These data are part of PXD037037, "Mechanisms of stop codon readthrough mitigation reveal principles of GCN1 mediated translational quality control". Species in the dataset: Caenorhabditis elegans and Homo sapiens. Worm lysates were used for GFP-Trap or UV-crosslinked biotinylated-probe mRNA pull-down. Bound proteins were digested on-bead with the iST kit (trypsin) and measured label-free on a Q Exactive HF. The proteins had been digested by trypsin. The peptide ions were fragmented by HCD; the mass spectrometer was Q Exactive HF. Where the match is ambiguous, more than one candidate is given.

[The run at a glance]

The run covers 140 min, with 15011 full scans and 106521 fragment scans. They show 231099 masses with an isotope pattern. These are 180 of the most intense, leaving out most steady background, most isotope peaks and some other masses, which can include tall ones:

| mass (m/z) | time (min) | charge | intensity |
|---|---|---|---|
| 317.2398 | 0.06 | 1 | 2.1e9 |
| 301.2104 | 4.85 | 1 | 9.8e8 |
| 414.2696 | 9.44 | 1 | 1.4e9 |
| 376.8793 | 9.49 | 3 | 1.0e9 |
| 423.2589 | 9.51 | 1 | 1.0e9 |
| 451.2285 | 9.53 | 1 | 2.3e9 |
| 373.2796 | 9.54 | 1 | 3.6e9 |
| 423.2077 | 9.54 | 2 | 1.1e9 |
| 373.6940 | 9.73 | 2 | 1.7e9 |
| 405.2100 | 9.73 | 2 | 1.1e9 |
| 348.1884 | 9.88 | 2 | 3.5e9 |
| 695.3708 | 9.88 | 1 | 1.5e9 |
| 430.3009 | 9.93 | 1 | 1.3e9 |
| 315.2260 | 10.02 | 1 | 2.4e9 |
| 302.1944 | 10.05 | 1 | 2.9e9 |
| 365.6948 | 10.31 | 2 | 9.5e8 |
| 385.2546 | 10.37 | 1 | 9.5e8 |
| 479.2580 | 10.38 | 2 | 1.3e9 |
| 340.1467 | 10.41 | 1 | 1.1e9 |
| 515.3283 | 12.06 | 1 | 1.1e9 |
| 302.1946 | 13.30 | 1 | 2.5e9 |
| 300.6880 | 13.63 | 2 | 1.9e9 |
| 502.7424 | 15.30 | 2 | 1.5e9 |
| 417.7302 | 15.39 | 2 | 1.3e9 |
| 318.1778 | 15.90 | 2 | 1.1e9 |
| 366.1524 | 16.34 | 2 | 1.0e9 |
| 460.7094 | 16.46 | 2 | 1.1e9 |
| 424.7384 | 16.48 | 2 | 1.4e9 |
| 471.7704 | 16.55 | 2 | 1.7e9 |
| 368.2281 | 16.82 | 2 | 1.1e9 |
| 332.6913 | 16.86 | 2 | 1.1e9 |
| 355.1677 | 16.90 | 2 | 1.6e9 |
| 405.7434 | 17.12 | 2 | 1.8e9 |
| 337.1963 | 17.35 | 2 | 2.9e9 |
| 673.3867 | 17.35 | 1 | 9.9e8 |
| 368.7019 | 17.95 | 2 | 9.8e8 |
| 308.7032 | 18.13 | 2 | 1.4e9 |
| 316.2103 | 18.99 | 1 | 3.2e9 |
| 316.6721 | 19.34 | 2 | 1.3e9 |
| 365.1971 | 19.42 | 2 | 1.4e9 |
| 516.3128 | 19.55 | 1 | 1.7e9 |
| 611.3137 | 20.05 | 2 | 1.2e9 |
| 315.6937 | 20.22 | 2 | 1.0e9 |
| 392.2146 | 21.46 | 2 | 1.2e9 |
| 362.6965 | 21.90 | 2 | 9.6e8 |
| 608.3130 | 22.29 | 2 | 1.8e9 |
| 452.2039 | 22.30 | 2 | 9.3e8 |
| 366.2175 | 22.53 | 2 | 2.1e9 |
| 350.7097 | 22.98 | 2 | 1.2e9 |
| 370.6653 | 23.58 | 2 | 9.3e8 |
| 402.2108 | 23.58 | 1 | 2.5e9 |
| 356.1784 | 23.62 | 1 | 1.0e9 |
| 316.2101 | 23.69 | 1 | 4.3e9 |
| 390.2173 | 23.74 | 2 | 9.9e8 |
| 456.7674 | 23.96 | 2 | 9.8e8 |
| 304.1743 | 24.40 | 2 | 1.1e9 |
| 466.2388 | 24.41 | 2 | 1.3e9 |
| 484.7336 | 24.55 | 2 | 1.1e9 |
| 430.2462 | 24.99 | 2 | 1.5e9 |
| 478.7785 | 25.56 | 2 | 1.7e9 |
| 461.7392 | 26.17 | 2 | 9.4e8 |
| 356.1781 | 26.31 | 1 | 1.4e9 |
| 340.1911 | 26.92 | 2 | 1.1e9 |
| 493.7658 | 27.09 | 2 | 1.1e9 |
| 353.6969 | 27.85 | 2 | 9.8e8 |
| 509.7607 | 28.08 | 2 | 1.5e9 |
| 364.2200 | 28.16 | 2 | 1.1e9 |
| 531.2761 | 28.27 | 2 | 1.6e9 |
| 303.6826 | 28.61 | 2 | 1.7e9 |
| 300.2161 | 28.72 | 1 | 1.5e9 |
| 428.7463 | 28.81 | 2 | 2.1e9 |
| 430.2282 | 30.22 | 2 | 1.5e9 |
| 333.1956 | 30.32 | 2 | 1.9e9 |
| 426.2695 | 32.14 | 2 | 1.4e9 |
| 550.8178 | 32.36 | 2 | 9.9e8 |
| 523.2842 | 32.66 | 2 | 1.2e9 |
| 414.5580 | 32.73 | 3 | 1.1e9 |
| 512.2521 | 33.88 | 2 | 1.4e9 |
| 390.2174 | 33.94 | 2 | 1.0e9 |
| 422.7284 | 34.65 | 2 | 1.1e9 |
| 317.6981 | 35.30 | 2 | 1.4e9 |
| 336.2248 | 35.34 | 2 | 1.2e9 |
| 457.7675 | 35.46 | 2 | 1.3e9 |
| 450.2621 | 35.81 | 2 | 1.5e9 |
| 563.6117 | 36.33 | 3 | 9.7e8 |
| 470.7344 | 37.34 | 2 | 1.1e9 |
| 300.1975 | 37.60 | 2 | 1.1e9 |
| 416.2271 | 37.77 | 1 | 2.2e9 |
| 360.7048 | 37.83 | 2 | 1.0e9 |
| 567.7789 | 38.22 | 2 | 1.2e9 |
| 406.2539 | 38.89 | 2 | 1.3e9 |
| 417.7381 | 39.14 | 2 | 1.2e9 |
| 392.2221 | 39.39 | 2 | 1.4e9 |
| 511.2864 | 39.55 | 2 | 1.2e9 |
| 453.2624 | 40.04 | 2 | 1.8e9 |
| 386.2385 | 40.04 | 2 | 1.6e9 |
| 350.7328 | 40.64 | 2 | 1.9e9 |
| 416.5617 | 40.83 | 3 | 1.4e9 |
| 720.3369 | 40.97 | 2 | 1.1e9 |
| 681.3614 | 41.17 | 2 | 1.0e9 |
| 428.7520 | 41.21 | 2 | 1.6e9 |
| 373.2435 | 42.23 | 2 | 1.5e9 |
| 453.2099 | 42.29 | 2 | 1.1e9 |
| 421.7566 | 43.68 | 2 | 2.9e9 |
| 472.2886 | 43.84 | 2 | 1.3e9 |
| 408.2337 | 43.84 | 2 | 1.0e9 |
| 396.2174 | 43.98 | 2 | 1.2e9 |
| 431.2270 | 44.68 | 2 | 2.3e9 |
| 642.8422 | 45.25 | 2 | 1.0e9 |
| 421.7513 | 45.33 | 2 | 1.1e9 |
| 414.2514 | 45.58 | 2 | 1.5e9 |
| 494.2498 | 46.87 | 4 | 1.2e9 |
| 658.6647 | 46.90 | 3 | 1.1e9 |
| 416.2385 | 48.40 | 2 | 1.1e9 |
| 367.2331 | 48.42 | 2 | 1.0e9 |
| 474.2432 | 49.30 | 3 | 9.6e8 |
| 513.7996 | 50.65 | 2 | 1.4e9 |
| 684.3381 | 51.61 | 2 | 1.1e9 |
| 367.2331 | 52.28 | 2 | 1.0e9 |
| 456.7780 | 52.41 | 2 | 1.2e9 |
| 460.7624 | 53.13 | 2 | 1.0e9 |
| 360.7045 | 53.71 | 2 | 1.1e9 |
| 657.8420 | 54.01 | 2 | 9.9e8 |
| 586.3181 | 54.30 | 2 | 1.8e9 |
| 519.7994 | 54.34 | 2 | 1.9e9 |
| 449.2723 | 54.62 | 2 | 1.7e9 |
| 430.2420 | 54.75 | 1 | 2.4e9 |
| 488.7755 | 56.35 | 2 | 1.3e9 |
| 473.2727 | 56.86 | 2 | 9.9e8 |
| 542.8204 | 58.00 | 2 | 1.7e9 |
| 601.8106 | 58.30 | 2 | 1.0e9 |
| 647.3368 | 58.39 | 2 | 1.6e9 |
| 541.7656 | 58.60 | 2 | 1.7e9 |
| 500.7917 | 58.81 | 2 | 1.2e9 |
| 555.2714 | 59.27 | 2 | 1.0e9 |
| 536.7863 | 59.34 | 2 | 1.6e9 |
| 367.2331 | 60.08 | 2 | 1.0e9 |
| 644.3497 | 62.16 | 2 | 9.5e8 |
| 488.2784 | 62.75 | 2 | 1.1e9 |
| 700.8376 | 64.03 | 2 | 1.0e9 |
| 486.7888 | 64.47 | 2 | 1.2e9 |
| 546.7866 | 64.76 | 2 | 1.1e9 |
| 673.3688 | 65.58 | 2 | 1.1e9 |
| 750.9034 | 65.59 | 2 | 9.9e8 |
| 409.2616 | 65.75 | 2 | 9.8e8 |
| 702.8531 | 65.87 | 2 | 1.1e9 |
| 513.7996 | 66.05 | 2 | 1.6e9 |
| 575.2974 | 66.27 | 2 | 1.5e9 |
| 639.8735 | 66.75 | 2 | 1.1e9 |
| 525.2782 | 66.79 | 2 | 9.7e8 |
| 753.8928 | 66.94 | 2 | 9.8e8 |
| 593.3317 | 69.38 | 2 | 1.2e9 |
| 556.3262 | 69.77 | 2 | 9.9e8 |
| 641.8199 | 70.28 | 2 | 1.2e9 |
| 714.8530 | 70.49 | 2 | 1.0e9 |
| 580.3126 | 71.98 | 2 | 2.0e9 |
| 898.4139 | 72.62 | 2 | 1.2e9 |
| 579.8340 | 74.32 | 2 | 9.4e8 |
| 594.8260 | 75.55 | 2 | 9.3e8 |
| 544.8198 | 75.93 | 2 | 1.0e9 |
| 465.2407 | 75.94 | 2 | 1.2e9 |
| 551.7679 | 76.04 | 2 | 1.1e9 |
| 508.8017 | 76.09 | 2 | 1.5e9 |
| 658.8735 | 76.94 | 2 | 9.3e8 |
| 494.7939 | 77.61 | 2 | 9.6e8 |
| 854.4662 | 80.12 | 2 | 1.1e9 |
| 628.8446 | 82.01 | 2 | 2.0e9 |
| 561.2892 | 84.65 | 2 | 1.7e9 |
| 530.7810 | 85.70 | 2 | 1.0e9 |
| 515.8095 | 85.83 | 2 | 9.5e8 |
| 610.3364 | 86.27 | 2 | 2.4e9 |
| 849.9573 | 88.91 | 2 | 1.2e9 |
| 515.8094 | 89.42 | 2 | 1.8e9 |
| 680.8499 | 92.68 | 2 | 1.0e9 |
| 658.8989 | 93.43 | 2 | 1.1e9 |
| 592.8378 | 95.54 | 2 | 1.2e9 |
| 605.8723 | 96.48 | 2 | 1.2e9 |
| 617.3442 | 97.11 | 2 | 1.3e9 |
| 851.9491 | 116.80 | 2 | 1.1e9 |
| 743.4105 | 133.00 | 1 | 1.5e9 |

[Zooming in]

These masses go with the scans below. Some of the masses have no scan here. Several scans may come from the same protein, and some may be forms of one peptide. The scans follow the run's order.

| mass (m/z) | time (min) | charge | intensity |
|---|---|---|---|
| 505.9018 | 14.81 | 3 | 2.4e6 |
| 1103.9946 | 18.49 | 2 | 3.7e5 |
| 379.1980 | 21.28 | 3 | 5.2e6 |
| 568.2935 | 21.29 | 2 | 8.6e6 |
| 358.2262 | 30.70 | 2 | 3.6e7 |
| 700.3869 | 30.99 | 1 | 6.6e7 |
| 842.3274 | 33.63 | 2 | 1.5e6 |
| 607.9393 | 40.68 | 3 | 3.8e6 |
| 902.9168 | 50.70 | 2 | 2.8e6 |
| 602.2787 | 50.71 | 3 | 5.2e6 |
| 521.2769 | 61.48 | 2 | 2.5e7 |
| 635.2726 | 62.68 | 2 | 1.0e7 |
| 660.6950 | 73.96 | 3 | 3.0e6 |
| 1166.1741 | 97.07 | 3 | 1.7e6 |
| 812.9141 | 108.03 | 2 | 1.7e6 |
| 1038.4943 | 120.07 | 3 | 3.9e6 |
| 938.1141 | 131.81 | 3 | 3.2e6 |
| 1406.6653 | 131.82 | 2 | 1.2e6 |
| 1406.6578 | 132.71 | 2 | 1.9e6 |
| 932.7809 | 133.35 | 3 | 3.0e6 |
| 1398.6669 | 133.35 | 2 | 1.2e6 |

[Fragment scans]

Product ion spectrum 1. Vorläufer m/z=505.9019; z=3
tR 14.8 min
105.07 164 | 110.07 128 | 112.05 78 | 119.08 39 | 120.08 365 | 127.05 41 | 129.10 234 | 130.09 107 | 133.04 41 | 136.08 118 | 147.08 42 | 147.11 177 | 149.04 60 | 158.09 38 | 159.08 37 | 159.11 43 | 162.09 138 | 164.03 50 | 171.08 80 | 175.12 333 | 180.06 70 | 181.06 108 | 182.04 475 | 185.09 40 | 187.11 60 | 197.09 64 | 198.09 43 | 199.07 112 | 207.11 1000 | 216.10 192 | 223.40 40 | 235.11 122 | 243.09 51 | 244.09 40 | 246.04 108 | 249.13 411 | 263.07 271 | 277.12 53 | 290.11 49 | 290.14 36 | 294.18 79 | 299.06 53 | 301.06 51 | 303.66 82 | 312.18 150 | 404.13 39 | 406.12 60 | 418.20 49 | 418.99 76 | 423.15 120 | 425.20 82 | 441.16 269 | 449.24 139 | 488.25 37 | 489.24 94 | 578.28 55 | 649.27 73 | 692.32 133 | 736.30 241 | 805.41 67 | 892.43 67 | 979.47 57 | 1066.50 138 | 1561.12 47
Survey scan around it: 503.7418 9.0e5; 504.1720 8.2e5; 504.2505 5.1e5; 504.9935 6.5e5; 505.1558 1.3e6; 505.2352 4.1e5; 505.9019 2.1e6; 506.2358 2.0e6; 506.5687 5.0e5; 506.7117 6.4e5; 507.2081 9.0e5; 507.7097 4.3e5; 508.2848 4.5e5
Proposed peptides:
  SFSQSSSLNEHHR, very high
Identified fragments: 207.11 is a2+, 120.08 is imm(F), 175.12 is y1+, 312.18 is y2+, 449.24 is y3+, 1066.50 is y9+, 692.32 is y5+, 110.07 is imm(H), 235.11 is b2+, 892.43 is y7+, 805.41 is y6+, 979.47 is y8+, 578.28 is y4+, 158.09 is y1-NH3+

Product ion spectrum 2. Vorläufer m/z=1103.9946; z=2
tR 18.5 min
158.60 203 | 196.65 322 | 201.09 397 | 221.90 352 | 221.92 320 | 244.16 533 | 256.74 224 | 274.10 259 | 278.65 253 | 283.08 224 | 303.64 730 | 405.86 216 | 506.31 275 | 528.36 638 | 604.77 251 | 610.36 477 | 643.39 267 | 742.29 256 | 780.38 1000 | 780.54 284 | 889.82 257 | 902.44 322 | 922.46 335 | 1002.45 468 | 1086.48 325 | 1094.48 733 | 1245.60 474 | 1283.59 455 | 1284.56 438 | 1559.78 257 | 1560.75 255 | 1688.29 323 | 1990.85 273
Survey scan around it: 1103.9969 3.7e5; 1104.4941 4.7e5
Proposed peptides:
  WLNSGRGDEASEEGQNGSSPK as its M+2 isotope, low
Identified fragments: 1094.48 is parent-NH3++, 244.16 is y2+, 1284.56 is b12-H2O+, 1086.48 is b10+

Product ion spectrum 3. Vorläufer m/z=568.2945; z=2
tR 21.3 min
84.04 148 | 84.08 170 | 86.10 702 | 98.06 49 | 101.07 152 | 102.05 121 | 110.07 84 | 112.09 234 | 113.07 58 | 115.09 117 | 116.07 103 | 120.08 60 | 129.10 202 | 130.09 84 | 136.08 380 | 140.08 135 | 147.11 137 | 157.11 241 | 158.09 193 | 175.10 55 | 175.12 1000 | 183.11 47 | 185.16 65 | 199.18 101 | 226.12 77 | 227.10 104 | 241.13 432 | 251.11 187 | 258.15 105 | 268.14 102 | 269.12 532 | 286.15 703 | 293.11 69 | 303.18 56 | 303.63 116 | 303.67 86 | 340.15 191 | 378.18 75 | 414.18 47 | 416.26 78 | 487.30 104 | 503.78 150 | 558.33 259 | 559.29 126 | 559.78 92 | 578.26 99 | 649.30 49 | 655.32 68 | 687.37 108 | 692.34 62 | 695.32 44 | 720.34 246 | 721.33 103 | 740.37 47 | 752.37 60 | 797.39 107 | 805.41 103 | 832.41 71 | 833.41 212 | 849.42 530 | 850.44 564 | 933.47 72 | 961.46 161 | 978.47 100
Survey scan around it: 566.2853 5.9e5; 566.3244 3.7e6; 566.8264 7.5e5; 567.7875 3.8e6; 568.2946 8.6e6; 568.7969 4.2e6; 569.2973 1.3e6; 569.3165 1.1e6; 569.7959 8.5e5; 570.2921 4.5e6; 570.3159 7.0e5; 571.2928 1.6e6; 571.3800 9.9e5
Proposed peptides:
  ERYEAAIQR, very high
Identified fragments: 175.12 is y1+, 286.15 is b2+, 86.10 is imm(L/I), 850.44 is y7+, 269.12 is b2-NH3+, 136.08 is imm(Y), 558.33 is y5+, 720.34 is b6+, 157.11 is y1-H2O+, 112.09 is imm(R-NH3), 833.41 is b7+, 158.09 is y1-NH3+, 961.46 is b8+, 101.07 is imm(Q), 503.78 is y8++, 84.04 is imm(E-H2O), 559.29 is parent-H2O++, 102.05 is a1+, 687.37 is y6+, 258.15 is a2+, 487.30 is y4+, 805.41 is a7+, 268.14 is b2-H2O+, 578.26 is b4+, 559.78 is parent-NH3++, 416.26 is y3+, 293.11 is internal-YE, 692.34 is a6+, 303.18 is y2+, 649.30 is b5+

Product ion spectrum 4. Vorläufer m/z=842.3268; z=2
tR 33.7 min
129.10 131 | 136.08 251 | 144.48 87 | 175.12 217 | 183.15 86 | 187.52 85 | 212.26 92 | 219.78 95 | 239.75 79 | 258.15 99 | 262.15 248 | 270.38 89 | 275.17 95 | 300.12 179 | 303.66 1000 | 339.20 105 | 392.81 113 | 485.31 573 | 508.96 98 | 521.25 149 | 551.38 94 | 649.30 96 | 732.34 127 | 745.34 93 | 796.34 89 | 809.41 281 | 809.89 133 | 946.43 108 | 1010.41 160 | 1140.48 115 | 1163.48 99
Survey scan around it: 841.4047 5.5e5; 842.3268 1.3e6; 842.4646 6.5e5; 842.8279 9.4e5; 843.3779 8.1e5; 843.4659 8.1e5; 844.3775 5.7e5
Proposed peptides:
  ETSYEM[Oxidation]MM[Oxidation]QC[Carbamidomethyl]VSR, low
  ETSYEMM[Oxidation]M[Oxidation]QC[Carbamidomethyl]VSR, very low
  ETSYEM[Oxidation]M[Oxidation]MQC[Carbamidomethyl]VSR, very low
The doubt is over which residue is modified.
Identified fragments (first sequence): 136.08 is imm(Y), 262.15 is y2+, 175.12 is y1+, 300.12 is b3-H2O+, 521.25 is y4+, 796.34 is y6+

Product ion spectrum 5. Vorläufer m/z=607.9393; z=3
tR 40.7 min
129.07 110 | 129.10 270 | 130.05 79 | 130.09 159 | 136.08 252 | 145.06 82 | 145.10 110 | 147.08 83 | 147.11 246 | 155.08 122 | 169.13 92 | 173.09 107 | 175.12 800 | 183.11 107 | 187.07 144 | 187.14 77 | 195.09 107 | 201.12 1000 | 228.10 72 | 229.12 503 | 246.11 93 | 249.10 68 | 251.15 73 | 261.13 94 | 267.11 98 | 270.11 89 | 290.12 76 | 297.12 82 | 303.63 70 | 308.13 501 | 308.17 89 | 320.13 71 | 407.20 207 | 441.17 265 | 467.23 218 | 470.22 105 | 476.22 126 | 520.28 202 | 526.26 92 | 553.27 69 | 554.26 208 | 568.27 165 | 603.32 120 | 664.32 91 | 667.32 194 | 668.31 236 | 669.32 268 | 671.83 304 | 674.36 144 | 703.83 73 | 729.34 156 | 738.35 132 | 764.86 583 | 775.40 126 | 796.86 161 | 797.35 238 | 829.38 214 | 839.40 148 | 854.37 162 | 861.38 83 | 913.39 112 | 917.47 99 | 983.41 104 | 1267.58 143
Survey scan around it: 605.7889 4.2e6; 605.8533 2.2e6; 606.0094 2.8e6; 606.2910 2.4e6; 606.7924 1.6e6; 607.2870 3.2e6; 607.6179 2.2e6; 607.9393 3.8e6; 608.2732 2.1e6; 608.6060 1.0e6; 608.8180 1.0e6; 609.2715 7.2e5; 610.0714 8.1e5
Proposed peptides:
  SSEHINEGETAM[Oxidation]LVC[Carbamidomethyl]K as its M+1 isotope, very low
  VEADM[Oxidation]IQQREEWDR as its M+1 isotope, very low
Identified fragments (first sequence): 129.10 is y1-H2O+, 441.17 is b4+, 147.11 is y1+, 797.35 is b7+, 668.31 is b6+, 554.26 is b5+, 854.37 is b8+, 130.09 is y1-NH3+, 1267.58 is y11+, 983.41 is b9+, 526.26 is a5+, 147.08 is a2+, 290.12 is y2-NH3+

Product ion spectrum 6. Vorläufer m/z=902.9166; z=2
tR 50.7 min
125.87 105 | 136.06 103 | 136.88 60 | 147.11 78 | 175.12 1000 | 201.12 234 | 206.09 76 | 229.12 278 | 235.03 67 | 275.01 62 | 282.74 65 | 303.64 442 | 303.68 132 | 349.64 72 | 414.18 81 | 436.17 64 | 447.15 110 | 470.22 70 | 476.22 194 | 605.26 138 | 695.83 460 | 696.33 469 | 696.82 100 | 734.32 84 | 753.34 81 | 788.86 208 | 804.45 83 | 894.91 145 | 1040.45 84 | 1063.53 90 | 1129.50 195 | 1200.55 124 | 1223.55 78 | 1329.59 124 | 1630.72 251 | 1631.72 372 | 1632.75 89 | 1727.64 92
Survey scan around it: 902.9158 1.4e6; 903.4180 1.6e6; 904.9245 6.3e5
Proposed peptides:
  VEADMIQQREEWDR, very high
Identified fragments: 175.12 is y1+, 696.33 is y10++ M+1, 695.83 is y10++, 1631.72 is b13+ M+1, 229.12 is b2+, 1630.72 is b13+, 201.12 is a2+, 788.86 is y12++, 1129.50 is y8-NH3+, 476.22 is y3+, 605.26 is y4+, 1200.55 is b10+, 1329.59 is b11+, 447.15 is internal-EADM, 734.32 is y5+, 753.34 is y11++

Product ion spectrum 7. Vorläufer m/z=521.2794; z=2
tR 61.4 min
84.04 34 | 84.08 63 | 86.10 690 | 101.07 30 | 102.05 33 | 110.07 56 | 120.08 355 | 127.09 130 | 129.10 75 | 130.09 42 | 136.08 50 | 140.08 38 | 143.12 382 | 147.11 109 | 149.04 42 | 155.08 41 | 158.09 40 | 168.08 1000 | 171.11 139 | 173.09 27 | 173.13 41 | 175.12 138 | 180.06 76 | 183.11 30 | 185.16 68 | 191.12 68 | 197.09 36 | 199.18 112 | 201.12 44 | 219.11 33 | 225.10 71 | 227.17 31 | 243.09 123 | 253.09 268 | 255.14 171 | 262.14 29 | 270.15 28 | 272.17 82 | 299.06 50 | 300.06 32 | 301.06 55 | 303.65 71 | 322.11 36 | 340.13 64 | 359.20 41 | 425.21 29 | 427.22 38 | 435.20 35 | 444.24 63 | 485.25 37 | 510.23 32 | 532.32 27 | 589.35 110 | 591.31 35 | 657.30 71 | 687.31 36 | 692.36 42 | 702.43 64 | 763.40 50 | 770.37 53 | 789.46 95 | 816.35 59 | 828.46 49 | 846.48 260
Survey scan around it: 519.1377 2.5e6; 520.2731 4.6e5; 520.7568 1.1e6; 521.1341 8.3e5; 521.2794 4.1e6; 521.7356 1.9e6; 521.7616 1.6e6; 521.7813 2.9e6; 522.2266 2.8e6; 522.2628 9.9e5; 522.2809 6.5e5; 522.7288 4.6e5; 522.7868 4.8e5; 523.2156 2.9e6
Proposed peptides:
  TFFNFLPR, high
Identified fragments: 86.10 is imm(L/I), 120.08 is imm(F), 255.14 is y2-NH3+, 175.12 is y1+, 272.17 is y2+, 657.30 is b5+, 770.37 is b6+, 158.09 is y1-NH3+, 510.23 is b4+, 532.32 is y4+

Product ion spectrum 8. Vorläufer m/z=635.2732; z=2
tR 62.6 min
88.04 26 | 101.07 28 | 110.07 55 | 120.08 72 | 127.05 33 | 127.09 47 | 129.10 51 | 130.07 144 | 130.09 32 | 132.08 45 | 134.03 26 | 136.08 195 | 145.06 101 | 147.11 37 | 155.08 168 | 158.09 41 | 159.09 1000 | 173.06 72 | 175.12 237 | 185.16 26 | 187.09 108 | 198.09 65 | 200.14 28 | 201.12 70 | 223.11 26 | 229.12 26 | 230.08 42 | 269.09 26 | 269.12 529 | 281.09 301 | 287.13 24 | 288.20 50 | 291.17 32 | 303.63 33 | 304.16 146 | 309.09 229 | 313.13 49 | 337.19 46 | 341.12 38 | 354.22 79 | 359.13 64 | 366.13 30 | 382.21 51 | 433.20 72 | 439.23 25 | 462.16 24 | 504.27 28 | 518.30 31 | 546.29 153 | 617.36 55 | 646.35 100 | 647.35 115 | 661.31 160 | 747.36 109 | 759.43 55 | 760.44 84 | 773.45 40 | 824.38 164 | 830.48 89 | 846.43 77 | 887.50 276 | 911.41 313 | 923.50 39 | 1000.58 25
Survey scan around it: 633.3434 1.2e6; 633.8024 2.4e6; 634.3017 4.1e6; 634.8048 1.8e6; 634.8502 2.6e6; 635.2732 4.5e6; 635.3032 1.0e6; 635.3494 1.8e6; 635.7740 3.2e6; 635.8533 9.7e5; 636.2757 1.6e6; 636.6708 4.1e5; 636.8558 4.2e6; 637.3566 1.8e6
Proposed peptides:
  N[Deamidated]GWSYDIEER, very high
Identified fragments: 159.09 is imm(W), 911.41 is y7+, 175.12 is y1+, 136.08 is imm(Y), 824.38 is y6+, 661.31 is y5+, 546.29 is y4+, 304.16 is y2+, 145.06 is a2+, 433.20 is y3+, 173.06 is b2+, 201.12 is internal-DI-CO, 359.13 is b3+, 158.09 is y1-NH3+, 341.12 is b3-H2O+, 366.13 is internal-SYD, 88.04 is a1+, 229.12 is internal-DI, 287.13 is y2-NH3+

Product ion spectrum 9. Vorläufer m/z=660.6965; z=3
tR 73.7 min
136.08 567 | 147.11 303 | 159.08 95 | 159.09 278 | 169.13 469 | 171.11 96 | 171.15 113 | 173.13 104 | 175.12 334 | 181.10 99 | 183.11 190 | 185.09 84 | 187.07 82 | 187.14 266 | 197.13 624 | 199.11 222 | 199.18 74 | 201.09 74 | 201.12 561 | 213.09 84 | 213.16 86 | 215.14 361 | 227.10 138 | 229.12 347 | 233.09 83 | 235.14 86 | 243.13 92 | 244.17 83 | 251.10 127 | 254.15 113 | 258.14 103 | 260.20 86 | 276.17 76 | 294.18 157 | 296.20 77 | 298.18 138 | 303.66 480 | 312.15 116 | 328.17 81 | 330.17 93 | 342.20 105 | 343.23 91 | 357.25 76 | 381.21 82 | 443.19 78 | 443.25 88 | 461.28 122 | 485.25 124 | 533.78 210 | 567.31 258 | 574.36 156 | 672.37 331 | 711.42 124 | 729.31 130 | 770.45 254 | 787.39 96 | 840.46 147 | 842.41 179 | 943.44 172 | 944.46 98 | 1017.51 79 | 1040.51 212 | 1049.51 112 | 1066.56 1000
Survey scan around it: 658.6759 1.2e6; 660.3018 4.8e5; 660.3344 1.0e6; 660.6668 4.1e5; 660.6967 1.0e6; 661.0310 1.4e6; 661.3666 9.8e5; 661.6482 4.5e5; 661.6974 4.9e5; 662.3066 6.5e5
Proposed peptides:
  LDITTLTGVPEEHIK[Carbamidomethyl]TR, high
Identified fragments: 1066.56 is y8+, 201.12 is a2+, 229.12 is b2+, 175.12 is y1+, 533.78 is y8++, 574.36 is y4+, 840.46 is y6+, 711.42 is y5+, 485.25 is y7++, 461.28 is y3+, 312.15 is internal-DIT-H2O, 254.15 is internal-GVP, 342.20 is b3+, 258.14 is internal-TGV, 330.17 is internal-DIT, 443.25 is b4+, 276.17 is y2+

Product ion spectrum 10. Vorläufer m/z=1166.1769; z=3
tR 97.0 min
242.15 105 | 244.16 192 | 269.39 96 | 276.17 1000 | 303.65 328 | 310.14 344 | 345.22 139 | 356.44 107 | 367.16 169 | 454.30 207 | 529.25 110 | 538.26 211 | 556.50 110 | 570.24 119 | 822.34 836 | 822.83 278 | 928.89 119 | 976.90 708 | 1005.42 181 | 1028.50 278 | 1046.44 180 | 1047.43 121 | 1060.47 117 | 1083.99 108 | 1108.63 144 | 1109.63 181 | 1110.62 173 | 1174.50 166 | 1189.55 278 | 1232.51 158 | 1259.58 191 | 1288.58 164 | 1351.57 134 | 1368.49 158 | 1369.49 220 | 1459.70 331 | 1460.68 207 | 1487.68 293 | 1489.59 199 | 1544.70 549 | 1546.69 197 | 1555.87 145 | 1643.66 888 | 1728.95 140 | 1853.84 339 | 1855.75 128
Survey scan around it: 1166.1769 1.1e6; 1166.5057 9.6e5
Proposed peptides:
  ERGWSGNSWGGISLGPPDPGPC[Carbamidomethyl]GETYEDFDTR, high
Identified fragments: 276.17 is y2+, 1643.66 is y14+, 822.34 is y14++, 976.90 is y17++, 1544.70 is b15+, 310.14 is internal-PPD, 1853.84 is b18+, 1487.68 is b14+, 538.26 is y4+, 1489.59 is y12+, 1005.42 is y18++, 1046.44 is y8+, 367.16 is internal-GPPD, 1174.50 is b11+, 1232.51 is y10+, 1855.75 is y16+, 1060.47 is b9+, 529.25 is b4+

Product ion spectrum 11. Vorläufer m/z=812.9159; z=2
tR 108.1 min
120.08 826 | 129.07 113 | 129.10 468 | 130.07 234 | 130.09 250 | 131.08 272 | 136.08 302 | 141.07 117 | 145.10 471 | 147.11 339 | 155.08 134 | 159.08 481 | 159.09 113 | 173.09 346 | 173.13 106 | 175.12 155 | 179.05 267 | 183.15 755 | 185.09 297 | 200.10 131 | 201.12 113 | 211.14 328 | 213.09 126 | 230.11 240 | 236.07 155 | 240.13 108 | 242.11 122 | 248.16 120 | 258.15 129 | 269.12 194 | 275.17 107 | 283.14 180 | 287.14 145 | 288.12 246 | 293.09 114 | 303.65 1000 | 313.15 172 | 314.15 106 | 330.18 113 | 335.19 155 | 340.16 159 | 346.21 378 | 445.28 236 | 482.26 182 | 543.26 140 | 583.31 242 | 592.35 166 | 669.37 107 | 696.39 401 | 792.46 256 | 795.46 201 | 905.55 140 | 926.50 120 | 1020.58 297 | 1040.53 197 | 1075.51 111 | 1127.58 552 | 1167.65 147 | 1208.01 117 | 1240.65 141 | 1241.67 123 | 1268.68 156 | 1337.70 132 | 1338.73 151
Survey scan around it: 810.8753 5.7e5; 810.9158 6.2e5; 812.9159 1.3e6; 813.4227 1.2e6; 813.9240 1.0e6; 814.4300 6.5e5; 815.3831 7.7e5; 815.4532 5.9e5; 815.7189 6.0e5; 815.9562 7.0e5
Proposed peptides:
  TADPLSNMVLTFSTK, very high
Identified fragments: 120.08 is imm(F), 1127.58 is y10+, 145.10 is a2+, 129.10 is y1-H2O+, 696.39 is y6+, 173.09 is b2+, 147.11 is y1+, 130.09 is y1-NH3+, 288.12 is b3+, 583.31 is y5+, 795.46 is y7+, 1040.53 is y9+, 482.26 is y4+, 335.19 is y3+, 1240.65 is y11+, 543.26 is internal-PLSNM, 155.08 is b2-H2O+, 1337.70 is y12+, 926.50 is y8+, 248.16 is y2+, 669.37 is y12++

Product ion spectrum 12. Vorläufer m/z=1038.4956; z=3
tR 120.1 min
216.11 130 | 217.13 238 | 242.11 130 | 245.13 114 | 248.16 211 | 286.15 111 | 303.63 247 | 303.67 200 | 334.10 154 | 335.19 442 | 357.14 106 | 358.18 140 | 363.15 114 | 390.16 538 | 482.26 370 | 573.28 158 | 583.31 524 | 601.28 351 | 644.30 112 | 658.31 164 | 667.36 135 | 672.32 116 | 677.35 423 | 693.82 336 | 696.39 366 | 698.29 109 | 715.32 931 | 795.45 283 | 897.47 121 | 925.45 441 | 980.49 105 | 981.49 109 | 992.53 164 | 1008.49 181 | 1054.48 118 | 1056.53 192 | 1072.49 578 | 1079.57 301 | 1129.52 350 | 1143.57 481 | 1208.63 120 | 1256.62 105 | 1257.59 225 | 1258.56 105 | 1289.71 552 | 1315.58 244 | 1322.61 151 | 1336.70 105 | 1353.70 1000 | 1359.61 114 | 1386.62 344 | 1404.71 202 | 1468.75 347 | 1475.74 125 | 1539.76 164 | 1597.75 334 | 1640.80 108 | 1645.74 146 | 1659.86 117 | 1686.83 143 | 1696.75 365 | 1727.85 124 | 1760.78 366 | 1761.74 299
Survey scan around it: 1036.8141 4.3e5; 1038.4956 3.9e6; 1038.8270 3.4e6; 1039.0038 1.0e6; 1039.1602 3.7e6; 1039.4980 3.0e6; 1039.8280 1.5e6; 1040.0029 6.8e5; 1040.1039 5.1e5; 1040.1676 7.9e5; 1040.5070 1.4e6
Relative to scan 11, the neutral mass is about 1488.65 Da heavier. The peaks in common include scan 11's y2+, y3+, y4+, y5+, y6+ and y7+.
Proposed peptides:
  ERWENPLM[Oxidation]GWASTADPLSNM[Oxidation]VLTFSTK, very high
Identified fragments: 1353.70 is y12+, 715.32 is b5+, 1072.49 is b8+, 1289.71 is y12-CH4SO+, 583.31 is y5+, 1143.57 is y10+, 335.19 is y3+, 925.45 is b7+, 677.35 is y12++, 482.26 is y4+, 1760.78 is b15+, 696.39 is y6+, 601.28 is b4+, 1129.52 is b9+, 1468.75 is y13+, 1386.62 is b11+, 693.82 is b11++, 1079.57 is y10-CH4SO+, 795.45 is y7+, 1315.58 is b10+, 1257.59 is b22-NH3++, 248.16 is y2+, 1056.53 is y9+, 1008.49 is b8-CH4SO+, 992.53 is y9-CH4SO+, 658.31 is b10++, 1539.76 is y14+, 573.28 is a4+, 1645.74 is b14+, 358.18 is internal-PLM[Oxidation], 1727.85 is y16+, 1054.48 is b8-H2O+, 286.15 is b2+, 698.29 is b5-NH3+, 1640.80 is y15+, 1336.70 is y12-NH3+

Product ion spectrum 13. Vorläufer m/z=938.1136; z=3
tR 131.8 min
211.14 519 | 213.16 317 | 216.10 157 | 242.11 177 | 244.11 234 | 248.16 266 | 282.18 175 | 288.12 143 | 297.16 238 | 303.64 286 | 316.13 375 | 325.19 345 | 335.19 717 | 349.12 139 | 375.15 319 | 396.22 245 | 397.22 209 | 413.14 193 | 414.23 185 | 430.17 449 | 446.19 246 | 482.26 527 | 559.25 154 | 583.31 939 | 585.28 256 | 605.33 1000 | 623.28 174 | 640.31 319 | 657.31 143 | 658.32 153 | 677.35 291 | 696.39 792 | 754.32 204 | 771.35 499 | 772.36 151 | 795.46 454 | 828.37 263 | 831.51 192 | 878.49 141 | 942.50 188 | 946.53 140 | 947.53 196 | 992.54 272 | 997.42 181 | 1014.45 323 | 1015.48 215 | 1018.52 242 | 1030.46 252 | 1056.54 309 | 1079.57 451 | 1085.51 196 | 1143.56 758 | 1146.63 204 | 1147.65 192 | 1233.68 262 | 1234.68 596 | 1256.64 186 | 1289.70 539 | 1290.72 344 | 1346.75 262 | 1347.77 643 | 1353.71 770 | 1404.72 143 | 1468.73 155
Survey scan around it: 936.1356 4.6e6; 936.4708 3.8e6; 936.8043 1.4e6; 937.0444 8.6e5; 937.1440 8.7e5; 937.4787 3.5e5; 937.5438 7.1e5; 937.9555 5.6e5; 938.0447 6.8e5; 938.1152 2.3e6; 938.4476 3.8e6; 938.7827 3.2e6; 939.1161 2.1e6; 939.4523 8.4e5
Against scan 12, the neutral mass is about 301.15 Da lighter. The peaks in common include scan 12's y5+, y6+, y7+, y9+, y10+, y12+, y12++ and y13+. Shifted by that mass: that scan's b8+ to 771.35 (b6+ here), b9+ to 828.37 (b7+ here), b10+ to 1014.45 (b8+ here).
Proposed peptides:
  WENPLMGWASTADPLSNM[Oxidation]VLTFSTK, very high
Identified fragments: 583.31 is y5+, 696.39 is y6+, 1353.71 is y12+, 1143.56 is y10+, 335.19 is y3+, 482.26 is y4+, 211.14 is internal-PL, 771.35 is b6+, 795.46 is y7+, 1079.57 is y10-CH4SO+, 430.17 is b3+, 316.13 is b2+, 325.19 is internal-NPL, 1014.45 is b8+, 375.15 is internal-MGW, 640.31 is b5+, 213.16 is internal-VL, 1056.54 is y9+, 677.35 is y12++, 992.54 is y9-CH4SO+, 248.16 is y2+, 828.37 is b7+, 585.28 is internal-PLMGW, 446.19 is internal-MGWA, 244.11 is internal-GW, 754.32 is b6-NH3+, 413.14 is b3-NH3+, 942.50 is y8+, 1256.64 is y11+, 997.42 is b8-NH3+, 623.28 is b5-NH3+, 1468.73 is y13+, 559.25 is internal-PLSNM[Oxidation], 658.32 is internal-PLSNM[Oxidation]V, 288.12 is internal-TAD, 878.49 is y8-CH4SO+, 349.12 is internal-SNM[Oxidation]

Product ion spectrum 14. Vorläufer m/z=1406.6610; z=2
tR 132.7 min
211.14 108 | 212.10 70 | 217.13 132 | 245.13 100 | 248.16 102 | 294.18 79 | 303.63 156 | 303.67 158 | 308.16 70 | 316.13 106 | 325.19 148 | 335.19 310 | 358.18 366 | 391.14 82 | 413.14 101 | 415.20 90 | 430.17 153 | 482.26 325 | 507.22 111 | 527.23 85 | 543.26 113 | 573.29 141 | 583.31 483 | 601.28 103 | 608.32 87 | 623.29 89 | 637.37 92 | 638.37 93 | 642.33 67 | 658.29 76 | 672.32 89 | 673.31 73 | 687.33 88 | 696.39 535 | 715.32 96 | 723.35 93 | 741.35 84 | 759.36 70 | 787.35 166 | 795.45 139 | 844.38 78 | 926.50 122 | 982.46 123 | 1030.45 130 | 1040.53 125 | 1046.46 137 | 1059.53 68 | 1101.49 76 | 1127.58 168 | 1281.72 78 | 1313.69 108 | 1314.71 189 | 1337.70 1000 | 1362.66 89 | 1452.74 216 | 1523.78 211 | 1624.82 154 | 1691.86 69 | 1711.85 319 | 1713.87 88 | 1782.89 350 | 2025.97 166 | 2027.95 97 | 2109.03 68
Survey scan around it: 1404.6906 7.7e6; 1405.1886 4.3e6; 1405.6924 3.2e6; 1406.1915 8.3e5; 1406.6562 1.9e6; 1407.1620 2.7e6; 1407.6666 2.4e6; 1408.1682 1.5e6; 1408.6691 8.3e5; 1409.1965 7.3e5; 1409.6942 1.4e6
Same neutral mass as scan 13, in a different charge state. A modification may sit on another residue here, which would move the fragments between the two sites. Recurring here: scan 13's b2+, b3+, y2+, y3+, y4+, y5+, y6+ and y7+.
Proposed peptides:
  WENPLM[Oxidation]GWASTADPLSNMVLTFSTK, very high
Identified fragments: 1337.70 is y12+, 696.39 is y6+, 583.31 is y5+, 358.18 is internal-PLM[Oxidation], 1782.89 is y17+, 482.26 is y4+, 1711.85 is y16+, 335.19 is y3+, 1452.74 is y13+, 1523.78 is y14+, 1127.58 is y10+, 787.35 is b6+, 2025.97 is y19+, 1624.82 is y15+, 430.17 is b3+, 325.19 is internal-NPL, 795.45 is y7+, 1030.45 is b8+, 1040.53 is y9+, 926.50 is y8+, 543.26 is internal-PLSNM, 211.14 is internal-PL, 316.13 is b2+, 601.28 is internal-PLM[Oxidation]GW, 248.16 is y2+, 413.14 is b3-NH3+, 415.20 is internal-PLM[Oxidation]G, 623.29 is b5-NH3+, 527.23 is b4+, 391.14 is internal-M[Oxidation]GW, 844.38 is b7+, 1101.49 is b9+, 212.10 is internal-NP, 2109.03 is y20-CH4SO+, 642.33 is internal-PLSNMV

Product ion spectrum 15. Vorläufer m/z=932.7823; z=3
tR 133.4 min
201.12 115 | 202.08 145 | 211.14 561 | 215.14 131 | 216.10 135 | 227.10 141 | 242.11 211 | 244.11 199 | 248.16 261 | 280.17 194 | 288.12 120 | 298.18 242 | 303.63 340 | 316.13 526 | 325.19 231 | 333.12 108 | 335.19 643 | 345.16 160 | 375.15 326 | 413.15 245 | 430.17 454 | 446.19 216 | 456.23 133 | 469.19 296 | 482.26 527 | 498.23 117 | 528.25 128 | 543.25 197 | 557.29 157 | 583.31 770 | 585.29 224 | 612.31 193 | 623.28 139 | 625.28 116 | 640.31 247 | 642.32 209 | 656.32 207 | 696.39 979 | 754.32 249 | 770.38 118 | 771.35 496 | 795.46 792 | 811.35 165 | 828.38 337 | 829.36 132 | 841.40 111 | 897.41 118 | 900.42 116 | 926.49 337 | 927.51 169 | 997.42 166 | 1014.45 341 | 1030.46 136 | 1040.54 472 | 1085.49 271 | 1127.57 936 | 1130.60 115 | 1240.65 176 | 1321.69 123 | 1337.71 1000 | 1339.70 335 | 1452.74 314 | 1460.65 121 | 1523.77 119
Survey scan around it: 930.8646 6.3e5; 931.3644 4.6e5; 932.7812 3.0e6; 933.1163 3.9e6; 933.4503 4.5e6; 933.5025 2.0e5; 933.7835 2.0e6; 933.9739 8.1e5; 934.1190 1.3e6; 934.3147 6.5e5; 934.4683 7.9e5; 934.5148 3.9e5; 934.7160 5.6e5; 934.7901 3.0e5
Relative to scan 14, this peptide measures about 15.98 Da lighter. Recurring here: that scan's y6+, y7+, y8+, y9+, y10+, y12+, y13+ and y14+. Moved by the same mass: that scan's b8+ to 1014.45, b9+ to 1085.49.
Proposed peptides:
  WENPLMGWASTADPLSNMVLTFSTK, very high
Identified fragments: 1337.71 is y12+, 696.39 is y6+, 1127.57 is y10+, 795.46 is y7+, 583.31 is y5+, 335.19 is y3+, 211.14 is internal-PL, 482.26 is y4+, 316.13 is b2+, 771.35 is b6+, 1040.54 is y9+, 430.17 is b3+, 1014.45 is b8+, 926.49 is y8+, 828.38 is b7+, 375.15 is internal-MGW, 1452.74 is y13+, 1085.49 is b9+, 248.16 is y2+, 754.32 is b6-NH3+, 640.31 is b5+, 413.15 is b3-NH3+, 298.18 is internal-PLS, 325.19 is internal-NPL, 585.29 is internal-PLMGW, 446.19 is internal-MGWA, 642.32 is internal-PLSNMV, 656.32 is internal-PLMGWA, 244.11 is internal-GW, 280.17 is internal-PLS-H2O, 612.31 is y11-NH3++, 1240.65 is y11+, 997.42 is b8-NH3+, 811.35 is b7-NH3+, 345.16 is internal-WAS, 202.08 is internal-SN, 623.28 is b5-NH3+, 456.23 is internal-NPLM, 215.14 is internal-LT, 288.12 is internal-TAD, 1523.77 is y14+, 201.12 is internal-LS, 333.12 is internal-SNM

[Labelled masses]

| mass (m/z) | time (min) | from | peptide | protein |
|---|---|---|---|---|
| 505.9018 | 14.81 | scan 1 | SFSQSSSLNEHHR | ZNF483 |
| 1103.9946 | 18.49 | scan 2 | WLNSGRGDEASEEGQNGSSPK as its M+2 isotope (uncertain) | ADD1, if the peptide is right |
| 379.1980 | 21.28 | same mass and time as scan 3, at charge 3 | ERYEAAIQR | MAP7D1 |
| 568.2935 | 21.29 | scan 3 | ERYEAAIQR | MAP7D1 |
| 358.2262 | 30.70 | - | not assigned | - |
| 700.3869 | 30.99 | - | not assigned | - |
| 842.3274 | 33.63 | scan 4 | ETSYEM[Oxidation]MM[Oxidation]QC[Carbamidomethyl]VSR (site uncertain) | MTCH1 |
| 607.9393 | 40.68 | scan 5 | SSEHINEGETAM[Oxidation]LVC[Carbamidomethyl]K as its M+1 isotope (only a guess) | BSG, if the peptide is right |
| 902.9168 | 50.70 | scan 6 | VEADMIQQREEWDR | MRPS5 |
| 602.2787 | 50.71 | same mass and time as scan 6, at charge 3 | VEADMIQQREEWDR | MRPS5 |
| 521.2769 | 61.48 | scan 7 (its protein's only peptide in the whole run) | TFFNFLPR | Sulfatase domain-containing protein (O45205) (rests on one peptide) |
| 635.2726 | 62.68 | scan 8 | N[Deamidated]GWSYDIEER | NDUFS4 |
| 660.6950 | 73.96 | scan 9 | LDITTLTGVPEEHIK[Carbamidomethyl]TR | NDUFS4 |
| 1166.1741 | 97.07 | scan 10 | ERGWSGNSWGGISLGPPDPGPC[Carbamidomethyl]GETYEDFDTR | MRPS5 |
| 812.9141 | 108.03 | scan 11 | TADPLSNMVLTFSTK | NDUFS4 |
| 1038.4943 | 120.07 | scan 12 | ERWENPLM[Oxidation]GWASTADPLSNM[Oxidation]VLTFSTK | NDUFS4 |
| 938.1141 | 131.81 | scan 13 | WENPLMGWASTADPLSNM[Oxidation]VLTFSTK | NDUFS4 |
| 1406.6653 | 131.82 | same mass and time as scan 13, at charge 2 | WENPLMGWASTADPLSNM[Oxidation]VLTFSTK | NDUFS4 |
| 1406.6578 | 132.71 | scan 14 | WENPLM[Oxidation]GWASTADPLSNMVLTFSTK | NDUFS4 |
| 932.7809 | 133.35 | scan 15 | WENPLMGWASTADPLSNMVLTFSTK | NDUFS4 |
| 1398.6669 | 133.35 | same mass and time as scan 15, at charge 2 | WENPLMGWASTADPLSNMVLTFSTK | NDUFS4 |

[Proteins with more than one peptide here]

- Scans 6 and 10: 2 peptides of Small ribosomal subunit protein uS5m (MRPS5, P82675, Homo sapiens). These scans cover residues 168-181 and 190-221 of its 430 residues.
- Scans 8, 9, 11, 12, 13, 14 and 15: 5 peptides of NADH dehydrogenase [ubiquinone] iron-sulfur protein 4, mitochondrial (NDUFS4, O43181, Homo sapiens). These scans cover residues 59-75, 105-131 and 141-150 of its 175 residues.